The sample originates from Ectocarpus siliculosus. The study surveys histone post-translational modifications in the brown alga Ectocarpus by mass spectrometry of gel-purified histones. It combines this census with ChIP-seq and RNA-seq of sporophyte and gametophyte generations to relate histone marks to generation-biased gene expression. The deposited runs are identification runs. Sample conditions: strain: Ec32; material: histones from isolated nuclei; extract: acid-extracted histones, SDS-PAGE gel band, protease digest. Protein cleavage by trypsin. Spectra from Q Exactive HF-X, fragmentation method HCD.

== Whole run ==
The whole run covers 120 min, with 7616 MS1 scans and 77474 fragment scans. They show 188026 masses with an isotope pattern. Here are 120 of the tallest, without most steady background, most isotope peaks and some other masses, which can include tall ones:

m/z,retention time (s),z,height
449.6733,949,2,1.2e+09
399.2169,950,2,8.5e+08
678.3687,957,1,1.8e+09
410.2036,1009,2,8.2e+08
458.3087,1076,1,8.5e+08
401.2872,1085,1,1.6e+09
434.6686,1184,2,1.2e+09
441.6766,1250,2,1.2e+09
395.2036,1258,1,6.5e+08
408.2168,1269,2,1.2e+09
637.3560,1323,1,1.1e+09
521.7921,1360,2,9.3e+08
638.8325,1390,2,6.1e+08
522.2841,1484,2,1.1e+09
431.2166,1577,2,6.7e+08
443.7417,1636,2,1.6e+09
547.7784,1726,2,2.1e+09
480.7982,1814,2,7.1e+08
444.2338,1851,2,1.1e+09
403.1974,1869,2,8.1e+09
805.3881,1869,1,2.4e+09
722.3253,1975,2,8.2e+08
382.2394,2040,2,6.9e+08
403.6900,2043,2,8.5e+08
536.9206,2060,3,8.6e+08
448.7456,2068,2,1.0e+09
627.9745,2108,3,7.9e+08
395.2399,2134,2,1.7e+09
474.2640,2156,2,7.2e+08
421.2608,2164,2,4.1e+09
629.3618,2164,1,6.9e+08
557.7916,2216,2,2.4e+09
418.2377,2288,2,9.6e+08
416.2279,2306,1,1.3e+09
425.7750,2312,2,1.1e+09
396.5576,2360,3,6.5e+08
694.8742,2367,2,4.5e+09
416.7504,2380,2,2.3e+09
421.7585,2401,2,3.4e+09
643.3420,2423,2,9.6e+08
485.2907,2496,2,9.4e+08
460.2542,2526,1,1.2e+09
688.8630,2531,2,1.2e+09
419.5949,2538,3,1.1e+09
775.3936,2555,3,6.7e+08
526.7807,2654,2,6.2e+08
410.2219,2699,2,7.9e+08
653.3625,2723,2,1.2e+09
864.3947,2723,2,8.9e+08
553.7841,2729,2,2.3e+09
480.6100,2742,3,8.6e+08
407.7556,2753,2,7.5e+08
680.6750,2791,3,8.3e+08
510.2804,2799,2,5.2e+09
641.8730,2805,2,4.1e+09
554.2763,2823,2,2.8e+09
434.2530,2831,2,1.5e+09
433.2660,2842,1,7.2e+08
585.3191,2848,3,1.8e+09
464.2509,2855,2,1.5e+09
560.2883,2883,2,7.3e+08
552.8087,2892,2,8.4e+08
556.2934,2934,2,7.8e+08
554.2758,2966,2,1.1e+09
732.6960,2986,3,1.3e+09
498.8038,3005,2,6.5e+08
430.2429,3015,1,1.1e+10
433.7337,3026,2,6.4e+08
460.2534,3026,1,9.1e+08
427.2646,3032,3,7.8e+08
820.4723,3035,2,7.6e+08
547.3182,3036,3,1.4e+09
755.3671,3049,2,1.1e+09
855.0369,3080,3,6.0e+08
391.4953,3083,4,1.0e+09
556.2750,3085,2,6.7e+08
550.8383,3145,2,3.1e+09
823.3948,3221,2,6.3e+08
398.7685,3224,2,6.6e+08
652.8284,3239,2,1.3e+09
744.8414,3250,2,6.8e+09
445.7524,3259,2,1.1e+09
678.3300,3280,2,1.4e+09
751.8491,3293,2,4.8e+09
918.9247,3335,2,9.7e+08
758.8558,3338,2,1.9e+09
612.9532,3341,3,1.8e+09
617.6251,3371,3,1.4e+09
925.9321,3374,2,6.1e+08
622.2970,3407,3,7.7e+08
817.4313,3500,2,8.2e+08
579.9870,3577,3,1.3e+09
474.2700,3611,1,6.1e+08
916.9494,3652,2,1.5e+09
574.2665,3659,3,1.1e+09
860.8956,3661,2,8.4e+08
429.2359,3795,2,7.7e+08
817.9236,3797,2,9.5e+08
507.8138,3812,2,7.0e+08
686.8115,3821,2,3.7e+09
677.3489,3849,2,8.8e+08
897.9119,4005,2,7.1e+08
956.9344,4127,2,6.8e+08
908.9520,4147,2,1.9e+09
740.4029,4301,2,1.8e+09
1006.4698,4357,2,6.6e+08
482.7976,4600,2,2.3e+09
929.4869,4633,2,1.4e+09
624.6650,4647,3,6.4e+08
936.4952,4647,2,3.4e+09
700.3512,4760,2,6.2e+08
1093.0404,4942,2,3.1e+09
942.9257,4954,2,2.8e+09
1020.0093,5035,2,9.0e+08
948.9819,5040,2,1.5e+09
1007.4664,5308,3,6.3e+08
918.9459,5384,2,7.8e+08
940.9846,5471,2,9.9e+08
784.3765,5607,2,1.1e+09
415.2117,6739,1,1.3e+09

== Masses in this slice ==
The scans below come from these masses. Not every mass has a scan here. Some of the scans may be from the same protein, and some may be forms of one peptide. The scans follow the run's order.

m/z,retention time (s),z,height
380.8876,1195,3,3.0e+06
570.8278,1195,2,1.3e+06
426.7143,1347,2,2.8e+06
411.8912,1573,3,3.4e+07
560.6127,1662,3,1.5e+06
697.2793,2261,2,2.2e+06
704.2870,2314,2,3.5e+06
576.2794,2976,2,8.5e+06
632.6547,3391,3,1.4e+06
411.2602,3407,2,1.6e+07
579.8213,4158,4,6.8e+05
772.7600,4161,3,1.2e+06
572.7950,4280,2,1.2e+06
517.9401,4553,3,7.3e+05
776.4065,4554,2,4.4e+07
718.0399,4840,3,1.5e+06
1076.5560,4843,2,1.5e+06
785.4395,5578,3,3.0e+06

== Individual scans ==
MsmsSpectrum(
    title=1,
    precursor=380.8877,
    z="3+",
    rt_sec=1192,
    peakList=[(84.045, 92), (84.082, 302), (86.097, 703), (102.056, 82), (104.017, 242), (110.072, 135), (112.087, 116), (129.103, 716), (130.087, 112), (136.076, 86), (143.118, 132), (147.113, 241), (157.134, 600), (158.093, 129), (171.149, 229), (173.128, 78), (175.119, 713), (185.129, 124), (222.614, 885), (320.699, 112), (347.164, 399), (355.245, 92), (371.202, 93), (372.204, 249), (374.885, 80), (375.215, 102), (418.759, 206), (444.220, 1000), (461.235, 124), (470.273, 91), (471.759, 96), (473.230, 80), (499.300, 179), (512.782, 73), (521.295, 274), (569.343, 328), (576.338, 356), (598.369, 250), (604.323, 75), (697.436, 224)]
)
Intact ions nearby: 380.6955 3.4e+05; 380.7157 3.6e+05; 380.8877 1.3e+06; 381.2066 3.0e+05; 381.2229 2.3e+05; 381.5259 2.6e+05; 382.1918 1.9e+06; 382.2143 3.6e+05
Interpreted peaks:
| m/z | ion |
|---|---|
| 84.08 | Imm-K-17 |
| 112.09 | Imm-R-17 |
| 158.09 | y1-17 |
| 171.15 | a2 |
| 175.12 | y1 |
| 222.61 | y4^2 |
| 347.16 | y3 |
| 355.25 | b3 |
| 371.20 | internal RVD |
| 374.89 | precursor-18^3 |
| 375.22 | precursor-17^3 |
| 444.22 | y4 |
| 470.27 | internal VRVD |
| 471.76 | y8^2 |
| 499.30 | internal RVDK |
| 512.78 | y9-17^2 |
| 521.30 | y9^2 |
| 569.34 | b5 |
| 697.44 | b6 |
Interpretation: VVRVDKPGDR
Chance of being right: 0.99

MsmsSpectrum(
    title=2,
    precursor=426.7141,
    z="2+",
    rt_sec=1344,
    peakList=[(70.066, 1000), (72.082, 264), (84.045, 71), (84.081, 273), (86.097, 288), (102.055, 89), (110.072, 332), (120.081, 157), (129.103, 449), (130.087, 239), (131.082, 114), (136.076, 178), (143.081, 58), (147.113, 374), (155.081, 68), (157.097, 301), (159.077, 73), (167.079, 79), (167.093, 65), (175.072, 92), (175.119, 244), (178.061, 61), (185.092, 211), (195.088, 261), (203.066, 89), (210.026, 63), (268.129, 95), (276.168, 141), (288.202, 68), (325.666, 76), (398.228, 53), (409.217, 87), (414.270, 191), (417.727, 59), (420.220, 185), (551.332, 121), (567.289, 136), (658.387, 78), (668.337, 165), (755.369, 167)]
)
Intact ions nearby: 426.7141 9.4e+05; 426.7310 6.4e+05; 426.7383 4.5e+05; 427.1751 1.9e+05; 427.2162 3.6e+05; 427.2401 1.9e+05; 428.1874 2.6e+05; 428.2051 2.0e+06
Interpreted peaks:
| m/z | ion |
|---|---|
| 70.07 | Imm-P |
| 120.08 | Imm-F |
| 131.08 | internal GT-28 |
| 157.10 | a2 |
| 159.08 | internal GT |
| 167.08 | b2-18 |
| 175.12 | y1 |
| 185.09 | b2 |
| 268.13 | b3-18 |
| 276.17 | y2 |
| 325.67 | y6-18^2 |
| 420.22 | y4 |
| 567.29 | y5 |
| 668.34 | y6 |
| 755.37 | y7 |
Interpretation: PSTFSGTR
Chance of being right: 0.99

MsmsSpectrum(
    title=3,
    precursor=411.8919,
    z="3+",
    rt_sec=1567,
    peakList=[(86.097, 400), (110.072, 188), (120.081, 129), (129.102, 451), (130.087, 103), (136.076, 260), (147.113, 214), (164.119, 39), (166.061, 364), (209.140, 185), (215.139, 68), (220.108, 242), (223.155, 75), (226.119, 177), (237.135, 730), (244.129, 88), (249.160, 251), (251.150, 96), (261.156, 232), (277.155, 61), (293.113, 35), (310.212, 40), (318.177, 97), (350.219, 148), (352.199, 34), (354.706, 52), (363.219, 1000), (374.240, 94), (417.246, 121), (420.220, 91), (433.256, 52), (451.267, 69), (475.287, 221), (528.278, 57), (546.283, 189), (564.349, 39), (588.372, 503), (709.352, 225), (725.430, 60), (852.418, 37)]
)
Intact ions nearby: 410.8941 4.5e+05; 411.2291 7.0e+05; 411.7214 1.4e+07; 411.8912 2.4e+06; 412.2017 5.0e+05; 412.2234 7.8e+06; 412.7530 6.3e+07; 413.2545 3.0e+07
Interpreted peaks:
| m/z | ion |
|---|---|
| 120.08 | Imm-F |
| 129.10 | a2 |
| 420.22 | y4 |
| 852.42 | y8 |
Interpretation: VGPKPSTFSGTR
Chance of being right: 0.60
Probable co-eluting peptide: VHITLNK/2 at m/z 412.75, with y1 147.11, b2 237.14, y2 261.16, b3 350.22, y3 374.24, b4 451.27, y4 475.29, b5 564.35, y5 588.37, y6 725.43

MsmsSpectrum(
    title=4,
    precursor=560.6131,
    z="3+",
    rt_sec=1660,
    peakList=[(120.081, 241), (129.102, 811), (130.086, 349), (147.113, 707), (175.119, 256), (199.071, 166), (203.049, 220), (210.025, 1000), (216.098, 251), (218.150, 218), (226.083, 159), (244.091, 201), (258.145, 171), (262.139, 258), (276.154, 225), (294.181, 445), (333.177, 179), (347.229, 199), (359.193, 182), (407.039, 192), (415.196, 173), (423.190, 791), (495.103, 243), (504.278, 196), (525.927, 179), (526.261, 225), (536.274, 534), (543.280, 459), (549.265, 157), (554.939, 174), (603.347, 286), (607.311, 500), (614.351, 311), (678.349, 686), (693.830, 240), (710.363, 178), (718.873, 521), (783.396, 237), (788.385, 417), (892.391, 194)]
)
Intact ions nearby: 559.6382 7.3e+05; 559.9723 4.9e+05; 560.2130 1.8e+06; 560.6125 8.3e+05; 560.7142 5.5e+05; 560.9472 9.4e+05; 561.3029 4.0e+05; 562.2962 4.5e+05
Interpreted peaks:
| m/z | ion |
|---|---|
| 120.08 | Imm-F |
| 129.10 | y1-18 |
| 130.09 | y1-17 |
| 147.11 | y1 |
| 216.10 | a2 |
| 226.08 | b2-18 |
| 244.09 | b2 |
| 294.18 | y2 |
| 333.18 | y5^2 |
| 554.94 | precursor-17^3 |
| 693.83 | b11^2 |
| 710.36 | y11-17^2 |
| 718.87 | y11^2 |
| 783.40 | y12^2 |
Interpretation: NENEETK(+14.02)RELEFK
Chance of being right: 0.25
Next best: NENEETKR(+14.02)ELEFK 0.20; NENE(+14.02)ETKRELEFK 0.10; NENEE(+14.02)TKRELEFK 0.10

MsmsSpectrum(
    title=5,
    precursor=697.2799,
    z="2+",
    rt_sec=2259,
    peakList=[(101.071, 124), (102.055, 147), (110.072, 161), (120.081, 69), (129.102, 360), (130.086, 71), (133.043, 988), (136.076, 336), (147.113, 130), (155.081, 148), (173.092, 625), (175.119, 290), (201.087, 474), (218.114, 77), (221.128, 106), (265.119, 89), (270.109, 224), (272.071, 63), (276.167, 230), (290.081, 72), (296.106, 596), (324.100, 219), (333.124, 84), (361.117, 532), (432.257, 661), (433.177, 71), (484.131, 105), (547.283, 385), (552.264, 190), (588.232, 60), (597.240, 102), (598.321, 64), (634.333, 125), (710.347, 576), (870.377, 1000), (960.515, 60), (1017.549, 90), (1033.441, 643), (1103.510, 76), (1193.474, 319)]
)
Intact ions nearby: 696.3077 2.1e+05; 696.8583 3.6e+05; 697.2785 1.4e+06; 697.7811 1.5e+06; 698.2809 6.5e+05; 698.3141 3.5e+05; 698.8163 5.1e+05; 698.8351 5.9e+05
Interpreted peaks:
| m/z | ion |
|---|---|
| 102.06 | Imm-E |
| 133.04 | Imm-C(cam) |
| 136.08 | Imm-Y |
| 173.09 | a2 |
| 175.12 | y1 |
| 201.09 | b2 |
| 272.07 | internal EC(+57.02)-18 |
| 276.17 | y2 |
| 290.08 | internal EC(+57.02) |
| 296.11 | internal C(+57.02)Y-28 |
| 324.10 | internal C(+57.02)Y |
| 333.12 | a3 |
| 361.12 | b3 |
| 432.26 | y4 |
| 484.13 | internal C(+57.02)YC(+57.02) |
| 547.28 | y5 |
| 588.23 | y9-18^2 |
| 597.24 | y9^2 |
| 710.35 | y6 |
| 870.38 | y7 |
| 1033.44 | y8 |
| 1193.47 | y9 |
Interpretation: AEC(+57.02)YC(+57.02)YDGVTR
Chance of being right: 0.99

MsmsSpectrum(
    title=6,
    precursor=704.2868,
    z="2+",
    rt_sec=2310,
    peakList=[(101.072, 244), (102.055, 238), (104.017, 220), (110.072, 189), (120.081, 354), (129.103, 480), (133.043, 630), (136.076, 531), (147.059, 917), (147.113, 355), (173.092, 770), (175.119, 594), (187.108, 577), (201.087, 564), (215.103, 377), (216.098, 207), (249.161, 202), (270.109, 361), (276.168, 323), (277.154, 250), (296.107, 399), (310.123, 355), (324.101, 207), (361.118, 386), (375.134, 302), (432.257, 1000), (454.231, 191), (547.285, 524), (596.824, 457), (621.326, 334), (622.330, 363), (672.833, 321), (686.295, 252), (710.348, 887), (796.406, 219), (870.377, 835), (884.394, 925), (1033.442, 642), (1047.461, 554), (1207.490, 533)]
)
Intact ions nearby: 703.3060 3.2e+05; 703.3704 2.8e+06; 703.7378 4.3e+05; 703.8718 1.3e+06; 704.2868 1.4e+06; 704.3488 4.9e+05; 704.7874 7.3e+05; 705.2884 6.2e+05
Compared with scan 5, the neutral mass is about 14.01 Da heavier. Recurring here: scan 5's b2, b3, y1, y2, y4, y5 and y6. Moved by the same mass: that scan's y7 to 884.39, y8 to 1047.46, y9 to 1207.49.
Interpreted peaks:
| m/z | ion |
|---|---|
| 102.06 | Imm-E |
| 133.04 | Imm-C(cam) |
| 136.08 | Imm-Y |
| 173.09 | a2 |
| 175.12 | y1 |
| 201.09 | b2 |
| 276.17 | y2 |
| 296.11 | internal C(+57.02)Y-28 |
| 324.10 | internal C(+57.02)Y |
| 361.12 | b3 |
| 432.26 | y4 |
| 547.29 | y5 |
| 710.35 | y6 |
| 884.39 | y7 |
| 1047.46 | y8 |
| 1207.49 | y9 |
Interpretation: AEC(+57.02)YC(+71.04)YDGVTR
Chance of being right: 0.90

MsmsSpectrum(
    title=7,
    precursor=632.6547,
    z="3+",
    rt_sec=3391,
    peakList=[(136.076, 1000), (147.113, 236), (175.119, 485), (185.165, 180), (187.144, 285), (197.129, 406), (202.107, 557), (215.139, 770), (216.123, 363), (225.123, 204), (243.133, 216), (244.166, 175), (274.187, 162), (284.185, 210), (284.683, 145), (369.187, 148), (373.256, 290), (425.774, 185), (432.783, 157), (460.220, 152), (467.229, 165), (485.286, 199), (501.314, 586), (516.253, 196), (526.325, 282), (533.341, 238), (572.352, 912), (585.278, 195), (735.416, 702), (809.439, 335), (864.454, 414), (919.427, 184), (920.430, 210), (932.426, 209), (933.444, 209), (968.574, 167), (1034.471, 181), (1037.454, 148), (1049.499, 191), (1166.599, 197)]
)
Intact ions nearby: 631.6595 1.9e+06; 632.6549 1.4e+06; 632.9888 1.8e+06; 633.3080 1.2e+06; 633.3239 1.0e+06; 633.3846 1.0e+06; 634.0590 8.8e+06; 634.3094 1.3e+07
Interpreted peaks:
| m/z | ion |
|---|---|
| 136.08 | Imm-Y |
| 175.12 | y1 |
| 215.14 | a2 |
| 225.12 | b2-18 |
| 243.13 | b2 |
| 274.19 | y2 |
| 373.26 | y3 |
| 501.31 | y4 |
| 572.35 | y5 |
| 735.42 | y6 |
| 864.45 | y7 |
Interpretation: ELEFKEAGQEYAQVVR
Chance of being right: 0.99

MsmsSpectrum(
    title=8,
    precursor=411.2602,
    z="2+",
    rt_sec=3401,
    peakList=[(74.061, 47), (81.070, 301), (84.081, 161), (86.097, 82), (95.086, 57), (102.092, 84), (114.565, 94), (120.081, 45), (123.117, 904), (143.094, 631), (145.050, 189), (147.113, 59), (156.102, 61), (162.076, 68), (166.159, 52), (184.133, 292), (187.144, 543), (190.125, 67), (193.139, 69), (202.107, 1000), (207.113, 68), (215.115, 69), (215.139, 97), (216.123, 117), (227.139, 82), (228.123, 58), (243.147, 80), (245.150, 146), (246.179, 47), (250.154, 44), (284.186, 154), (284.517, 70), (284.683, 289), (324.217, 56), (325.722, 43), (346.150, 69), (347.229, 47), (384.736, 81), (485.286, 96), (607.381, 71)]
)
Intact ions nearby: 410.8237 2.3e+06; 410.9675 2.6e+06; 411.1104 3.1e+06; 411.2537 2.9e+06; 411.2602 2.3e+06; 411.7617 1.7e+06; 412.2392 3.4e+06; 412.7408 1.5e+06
Interpreted peaks:
| m/z | ion |
|---|---|
| 74.06 | a1 |
| 84.08 | Imm-K-17 |
| 86.10 | Imm-L/I |
| 120.08 | Imm-F |
| 147.11 | y1 |
| 187.14 | a2 |
| 215.14 | b2 |
| 246.18 | y2 |
| 347.23 | y3 |
| 607.38 | y5 |
Interpretation: TLLFTVK
Chance of being right: 0.40

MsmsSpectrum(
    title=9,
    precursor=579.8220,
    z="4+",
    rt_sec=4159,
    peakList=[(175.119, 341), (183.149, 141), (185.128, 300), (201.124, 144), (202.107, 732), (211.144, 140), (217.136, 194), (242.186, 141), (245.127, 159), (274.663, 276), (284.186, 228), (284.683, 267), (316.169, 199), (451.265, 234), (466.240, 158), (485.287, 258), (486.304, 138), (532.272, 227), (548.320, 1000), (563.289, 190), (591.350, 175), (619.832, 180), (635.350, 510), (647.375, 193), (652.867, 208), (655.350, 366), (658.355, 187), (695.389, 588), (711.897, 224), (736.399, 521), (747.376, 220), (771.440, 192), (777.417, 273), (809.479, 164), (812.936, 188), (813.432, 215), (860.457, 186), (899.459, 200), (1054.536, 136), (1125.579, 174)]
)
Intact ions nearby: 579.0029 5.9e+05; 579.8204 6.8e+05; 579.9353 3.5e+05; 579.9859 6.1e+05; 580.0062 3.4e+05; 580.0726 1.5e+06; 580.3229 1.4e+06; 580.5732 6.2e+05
Interpreted peaks:
| m/z | ion |
|---|---|
| 175.12 | y1 |
| 242.19 | b2 |
| 274.66 | y4^2 |
| 451.27 | y3 |
| 486.30 | internal KPLF |
| 548.32 | y4 |
| 635.35 | y5 |
| 647.38 | b5 |
| 652.87 | b11^2 |
| 736.40 | y6 |
| 899.46 | y7 |
Interpretation: IKEYIGDKPLFIYTSPYLR
Chance of being right: 0.99

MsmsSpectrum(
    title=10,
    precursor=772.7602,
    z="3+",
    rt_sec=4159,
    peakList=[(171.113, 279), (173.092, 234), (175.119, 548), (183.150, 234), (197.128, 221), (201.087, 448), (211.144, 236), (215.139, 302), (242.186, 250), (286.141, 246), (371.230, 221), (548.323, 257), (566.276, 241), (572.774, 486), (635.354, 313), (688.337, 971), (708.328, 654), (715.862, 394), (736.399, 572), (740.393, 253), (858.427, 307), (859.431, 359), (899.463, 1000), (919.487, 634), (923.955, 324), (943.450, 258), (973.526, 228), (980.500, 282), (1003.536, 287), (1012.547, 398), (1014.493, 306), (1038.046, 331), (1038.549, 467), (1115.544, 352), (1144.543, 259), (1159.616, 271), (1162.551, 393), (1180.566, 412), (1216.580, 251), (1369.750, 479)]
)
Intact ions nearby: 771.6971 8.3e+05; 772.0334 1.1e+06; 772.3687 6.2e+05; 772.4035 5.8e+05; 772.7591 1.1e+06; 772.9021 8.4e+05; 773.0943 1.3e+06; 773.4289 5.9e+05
The same neutral mass as scan 9, at another charge and at about the same time. Shared peaks include scan 9's b2, y1, y4, y5, y6 and y7.
Interpreted peaks:
| m/z | ion |
|---|---|
| 175.12 | y1 |
| 242.19 | b2 |
| 286.14 | internal IGD |
| 371.23 | b3 |
| 548.32 | y4 |
| 635.35 | y5 |
| 736.40 | y6 |
| 899.46 | y7 |
| 973.53 | y16^2 |
| 1012.55 | y8 |
| 1038.05 | y17^2 |
| 1038.55 | y17^2 isotope |
| 1159.62 | y9 |
| 1369.75 | y11 |
Interpretation: IKEYIGDKPLFIYTSPYLR
Chance of being right: 0.99
Probable co-eluting peptide: LTLTTAEYLAYER/2 at m/z 772.40, with b2 215.14, y7 943.45, y8 1014.49, y9 1115.54, y10 1216.58

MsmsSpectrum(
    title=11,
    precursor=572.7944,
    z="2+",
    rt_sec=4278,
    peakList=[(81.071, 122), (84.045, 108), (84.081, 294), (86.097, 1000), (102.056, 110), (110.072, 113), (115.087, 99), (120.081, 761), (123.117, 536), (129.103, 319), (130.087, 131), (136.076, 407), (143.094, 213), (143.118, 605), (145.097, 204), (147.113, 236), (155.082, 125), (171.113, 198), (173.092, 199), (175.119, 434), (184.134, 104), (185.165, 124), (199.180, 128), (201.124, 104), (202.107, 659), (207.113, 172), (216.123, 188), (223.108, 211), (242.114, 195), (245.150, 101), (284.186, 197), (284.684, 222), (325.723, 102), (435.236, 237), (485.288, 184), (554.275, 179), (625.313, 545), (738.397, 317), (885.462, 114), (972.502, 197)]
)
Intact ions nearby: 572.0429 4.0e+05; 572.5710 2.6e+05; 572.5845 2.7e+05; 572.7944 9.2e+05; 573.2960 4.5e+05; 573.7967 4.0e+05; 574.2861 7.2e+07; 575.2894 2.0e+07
Interpreted peaks:
| m/z | ion |
|---|---|
| 86.10 | Imm-L/I |
| 120.08 | Imm-F |
| 145.10 | a2 |
| 155.08 | b2-18 |
| 173.09 | b2 |
| 175.12 | y1 |
| 242.11 | b3-18 |
| 554.28 | y4 |
| 625.31 | y5 |
| 738.40 | y6 |
| 885.46 | y7 |
| 972.50 | y8 |
Interpretation: ATSFIATMFR
Chance of being right: 0.99

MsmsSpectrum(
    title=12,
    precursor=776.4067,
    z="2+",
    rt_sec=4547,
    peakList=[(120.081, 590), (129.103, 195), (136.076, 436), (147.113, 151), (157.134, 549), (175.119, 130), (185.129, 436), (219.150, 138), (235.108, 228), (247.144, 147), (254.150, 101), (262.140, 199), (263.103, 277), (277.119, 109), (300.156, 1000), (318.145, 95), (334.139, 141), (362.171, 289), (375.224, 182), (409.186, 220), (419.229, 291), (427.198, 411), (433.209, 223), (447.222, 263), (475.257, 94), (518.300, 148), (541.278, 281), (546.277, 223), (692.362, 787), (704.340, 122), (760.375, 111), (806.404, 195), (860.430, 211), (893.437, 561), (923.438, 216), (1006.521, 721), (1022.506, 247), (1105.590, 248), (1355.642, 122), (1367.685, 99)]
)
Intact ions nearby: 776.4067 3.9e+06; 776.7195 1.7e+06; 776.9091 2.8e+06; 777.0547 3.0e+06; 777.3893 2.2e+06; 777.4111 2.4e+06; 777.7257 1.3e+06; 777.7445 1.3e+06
Interpreted peaks:
| m/z | ion |
|---|---|
| 120.08 | Imm-F |
| 129.10 | y1-18 |
| 136.08 | Imm-Y |
| 147.11 | y1 |
| 157.13 | a2 |
| 185.13 | b2 |
| 219.15 | internal FV-28 |
| 235.11 | internal DF-28 |
| 247.14 | internal FV |
| 262.14 | y2 |
| 263.10 | internal DF |
| 300.16 | b3 |
| 318.15 | internal PGY |
| 362.17 | internal DFV |
| 375.22 | y3 |
| 419.23 | a4 |
| 447.22 | b4 |
| 475.26 | internal LDFV |
| 692.36 | y6 |
| 806.40 | y7 |
| 893.44 | y8 |
| 1006.52 | y9 |
| 1105.59 | y10 |
| 1367.69 | y12 |
Interpretation: ALDFVLSNPGYIDK
Chance of being right: 0.99

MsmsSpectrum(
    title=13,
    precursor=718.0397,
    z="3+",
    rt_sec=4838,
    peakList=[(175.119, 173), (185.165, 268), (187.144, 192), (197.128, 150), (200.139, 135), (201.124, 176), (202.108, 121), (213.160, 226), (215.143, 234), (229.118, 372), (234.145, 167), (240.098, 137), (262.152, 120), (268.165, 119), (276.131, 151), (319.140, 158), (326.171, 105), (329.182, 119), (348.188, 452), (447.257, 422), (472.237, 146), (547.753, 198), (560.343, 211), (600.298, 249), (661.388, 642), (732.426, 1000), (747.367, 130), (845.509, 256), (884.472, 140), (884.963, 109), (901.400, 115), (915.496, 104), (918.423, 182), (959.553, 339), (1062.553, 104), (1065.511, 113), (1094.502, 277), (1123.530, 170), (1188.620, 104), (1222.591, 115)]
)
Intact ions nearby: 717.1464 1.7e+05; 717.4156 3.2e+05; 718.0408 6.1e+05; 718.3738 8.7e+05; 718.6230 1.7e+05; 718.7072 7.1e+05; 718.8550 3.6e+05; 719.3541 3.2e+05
Interpreted peaks:
| m/z | ion |
|---|---|
| 185.17 | internal IV-28 |
| 187.14 | a2 |
| 197.13 | b2-18 |
| 213.16 | internal IV |
| 234.15 | y2 |
| 319.14 | internal FGN |
| 326.17 | b3-18 |
| 348.19 | y3 |
| 447.26 | y4 |
| 472.24 | b4 |
| 560.34 | y5 |
| 600.30 | b5 |
| 661.39 | y6 |
| 732.43 | y7 |
| 747.37 | b6 |
| 845.51 | y8 |
| 901.40 | b8-17 |
| 959.55 | y9 |
Interpretation: LTEQQFGNFQNLATIVNSK
Chance of being right: 0.99

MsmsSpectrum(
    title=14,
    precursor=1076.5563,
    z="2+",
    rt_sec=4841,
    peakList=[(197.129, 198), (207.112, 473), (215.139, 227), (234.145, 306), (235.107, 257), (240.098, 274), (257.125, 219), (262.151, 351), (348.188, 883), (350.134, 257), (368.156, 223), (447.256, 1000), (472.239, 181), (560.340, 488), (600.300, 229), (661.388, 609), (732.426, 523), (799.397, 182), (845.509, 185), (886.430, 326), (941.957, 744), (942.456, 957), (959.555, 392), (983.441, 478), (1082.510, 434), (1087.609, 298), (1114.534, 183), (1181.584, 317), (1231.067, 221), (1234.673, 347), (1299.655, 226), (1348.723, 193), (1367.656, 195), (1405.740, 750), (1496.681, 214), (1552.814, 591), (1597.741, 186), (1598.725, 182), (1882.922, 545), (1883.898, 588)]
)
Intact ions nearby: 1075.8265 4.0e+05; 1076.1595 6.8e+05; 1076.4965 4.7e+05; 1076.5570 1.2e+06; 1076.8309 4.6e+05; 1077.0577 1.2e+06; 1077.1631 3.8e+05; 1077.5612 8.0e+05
Same neutral mass as scan 13, in a different charge state and at about the same time. The peaks in common include scan 13's y2, y3, y4, y5, y6, y7, y8 and y9.
Interpreted peaks:
| m/z | ion |
|---|---|
| 197.13 | b2-18 |
| 215.14 | b2 |
| 234.15 | y2 |
| 257.13 | internal QQ |
| 348.19 | y3 |
| 447.26 | y4 |
| 472.24 | b4 |
| 560.34 | y5 |
| 600.30 | b5 |
| 661.39 | y6 |
| 732.43 | y7 |
| 845.51 | y8 |
| 959.56 | y9 |
| 1087.61 | y10 |
| 1234.67 | y11 |
| 1348.72 | y12 |
| 1405.74 | y13 |
| 1552.81 | y14 |
Interpretation: LTEQQFGNFQNLATIVNSK
Chance of being right: 0.99

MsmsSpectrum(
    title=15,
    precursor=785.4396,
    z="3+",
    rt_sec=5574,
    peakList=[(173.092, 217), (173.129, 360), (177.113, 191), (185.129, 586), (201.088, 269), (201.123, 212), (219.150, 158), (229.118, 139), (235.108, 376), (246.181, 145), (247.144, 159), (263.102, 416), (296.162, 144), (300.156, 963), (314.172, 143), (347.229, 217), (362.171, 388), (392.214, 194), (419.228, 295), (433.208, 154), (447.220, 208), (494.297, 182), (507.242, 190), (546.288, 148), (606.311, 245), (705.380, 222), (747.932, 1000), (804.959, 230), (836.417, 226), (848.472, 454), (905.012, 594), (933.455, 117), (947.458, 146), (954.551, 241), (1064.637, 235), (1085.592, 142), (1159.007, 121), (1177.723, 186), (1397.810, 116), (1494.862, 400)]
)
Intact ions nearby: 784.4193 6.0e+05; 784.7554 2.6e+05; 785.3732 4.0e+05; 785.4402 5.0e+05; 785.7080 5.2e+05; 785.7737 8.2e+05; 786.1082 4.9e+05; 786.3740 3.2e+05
Against scan 12, this peptide measures about 802.50 Da heavier. Recurring here: scan 12's b2, b3 and b4. Shifted by that mass: scan 12's y2 to 1064.64 (y9 here), y3 to 1177.72 (y10 here), y6 to 1494.86 (y13 here).
Interpreted peaks:
| m/z | ion |
|---|---|
| 173.13 | internal LS-28 |
| 185.13 | b2 |
| 201.12 | internal LS |
| 219.15 | internal FV-28 |
| 229.12 | internal LD |
| 235.11 | internal DF-28 |
| 246.18 | y2 |
| 247.14 | internal FV |
| 263.10 | internal DF |
| 300.16 | b3 |
| 347.23 | y3 |
| 362.17 | internal DFV |
| 419.23 | a4 |
| 447.22 | b4 |
| 494.30 | y4 |
| 546.29 | b5 |
| 747.93 | y13^2 |
| 804.96 | y14^2 |
| 848.47 | y15^2 |
| 905.01 | y16^2 |
| 954.55 | y17^2 |
| 1064.64 | y9 |
| 1085.59 | y19^2 |
| 1177.72 | y10 |
| 1397.81 | y12 |
| 1494.86 | y13 |
Interpretation: ALDFVLSNPGYIDKTLLFTVK
Chance of being right: 0.99
Probable co-eluting peptide: EALM(+15.99)TTVHAM(+15.99)TATQMVVDGTSK/3 at m/z 785.37, with b2 201.09, b3 314.17, y4 392.21, y5 507.24, y6 606.31, y7 705.38, y8 836.42

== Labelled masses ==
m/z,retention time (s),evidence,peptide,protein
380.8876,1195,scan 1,VVRVDKPGDR,peptidylprolyl isomerase (D8LGT5)
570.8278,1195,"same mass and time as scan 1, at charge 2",VVRVDKPGDR,peptidylprolyl isomerase (D8LGT5)
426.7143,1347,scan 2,PSTFSGTR,peptidylprolyl isomerase (D8LGT5)
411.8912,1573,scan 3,VGPKPSTFSGTR (uncertain),"peptidylprolyl isomerase (D8LGT5), if the peptide is right"
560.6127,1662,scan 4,NENEETK(+14.02)RELEFK (only a guess),"EIF1, if the peptide is right"
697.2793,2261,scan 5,AEC(+57.02)YC(+57.02)YDGVTR,EIF1
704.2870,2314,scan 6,AEC(+57.02)YC(+71.04)YDGVTR,EIF1
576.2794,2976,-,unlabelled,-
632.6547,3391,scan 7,ELEFKEAGQEYAQVVR,EIF1
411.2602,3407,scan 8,TLLFTVK (only a guess),"peptidylprolyl isomerase (D8LGT5), if the peptide is right"
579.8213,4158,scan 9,IKEYIGDKPLFIYTSPYLR,Uncharacterized protein (D7FZ54)
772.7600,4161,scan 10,IKEYIGDKPLFIYTSPYLR,Uncharacterized protein (D7FZ54)
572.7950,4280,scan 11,ATSFIATMFR,Uncharacterized protein (D7FZ54)
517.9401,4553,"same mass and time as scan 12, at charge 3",ALDFVLSNPGYIDK,peptidylprolyl isomerase (D8LGT5)
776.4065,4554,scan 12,ALDFVLSNPGYIDK,peptidylprolyl isomerase (D8LGT5)
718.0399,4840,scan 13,LTEQQFGNFQNLATIVNSK,Uncharacterized protein (D7FZ54)
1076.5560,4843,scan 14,LTEQQFGNFQNLATIVNSK,Uncharacterized protein (D7FZ54)
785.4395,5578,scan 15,ALDFVLSNPGYIDKTLLFTVK,peptidylprolyl isomerase (D8LGT5)

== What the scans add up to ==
- Scans 1, 2, 12 and 15: 4 peptides of peptidylprolyl isomerase (Esi_0176_0065, D8LGT5). These scans cover residues 239-277 of its 283 residues. Scans 3 and 8 may belong here too.
- Scans 5, 6 and 7: 2 peptides of Eukaryotic translation initiation factor 4C (EIF1, D7FLZ6). These scans cover residues 25-40 and 47-57 of its 140 residues. Scan 4 may belong here too.
- Scans 9, 10, 11, 13 and 14: 3 peptides of Uncharacterized protein (Esi_0355_0017, D7FZ54). These scans cover residues 163-181, 207-225 and 251-260 of its 338 residues.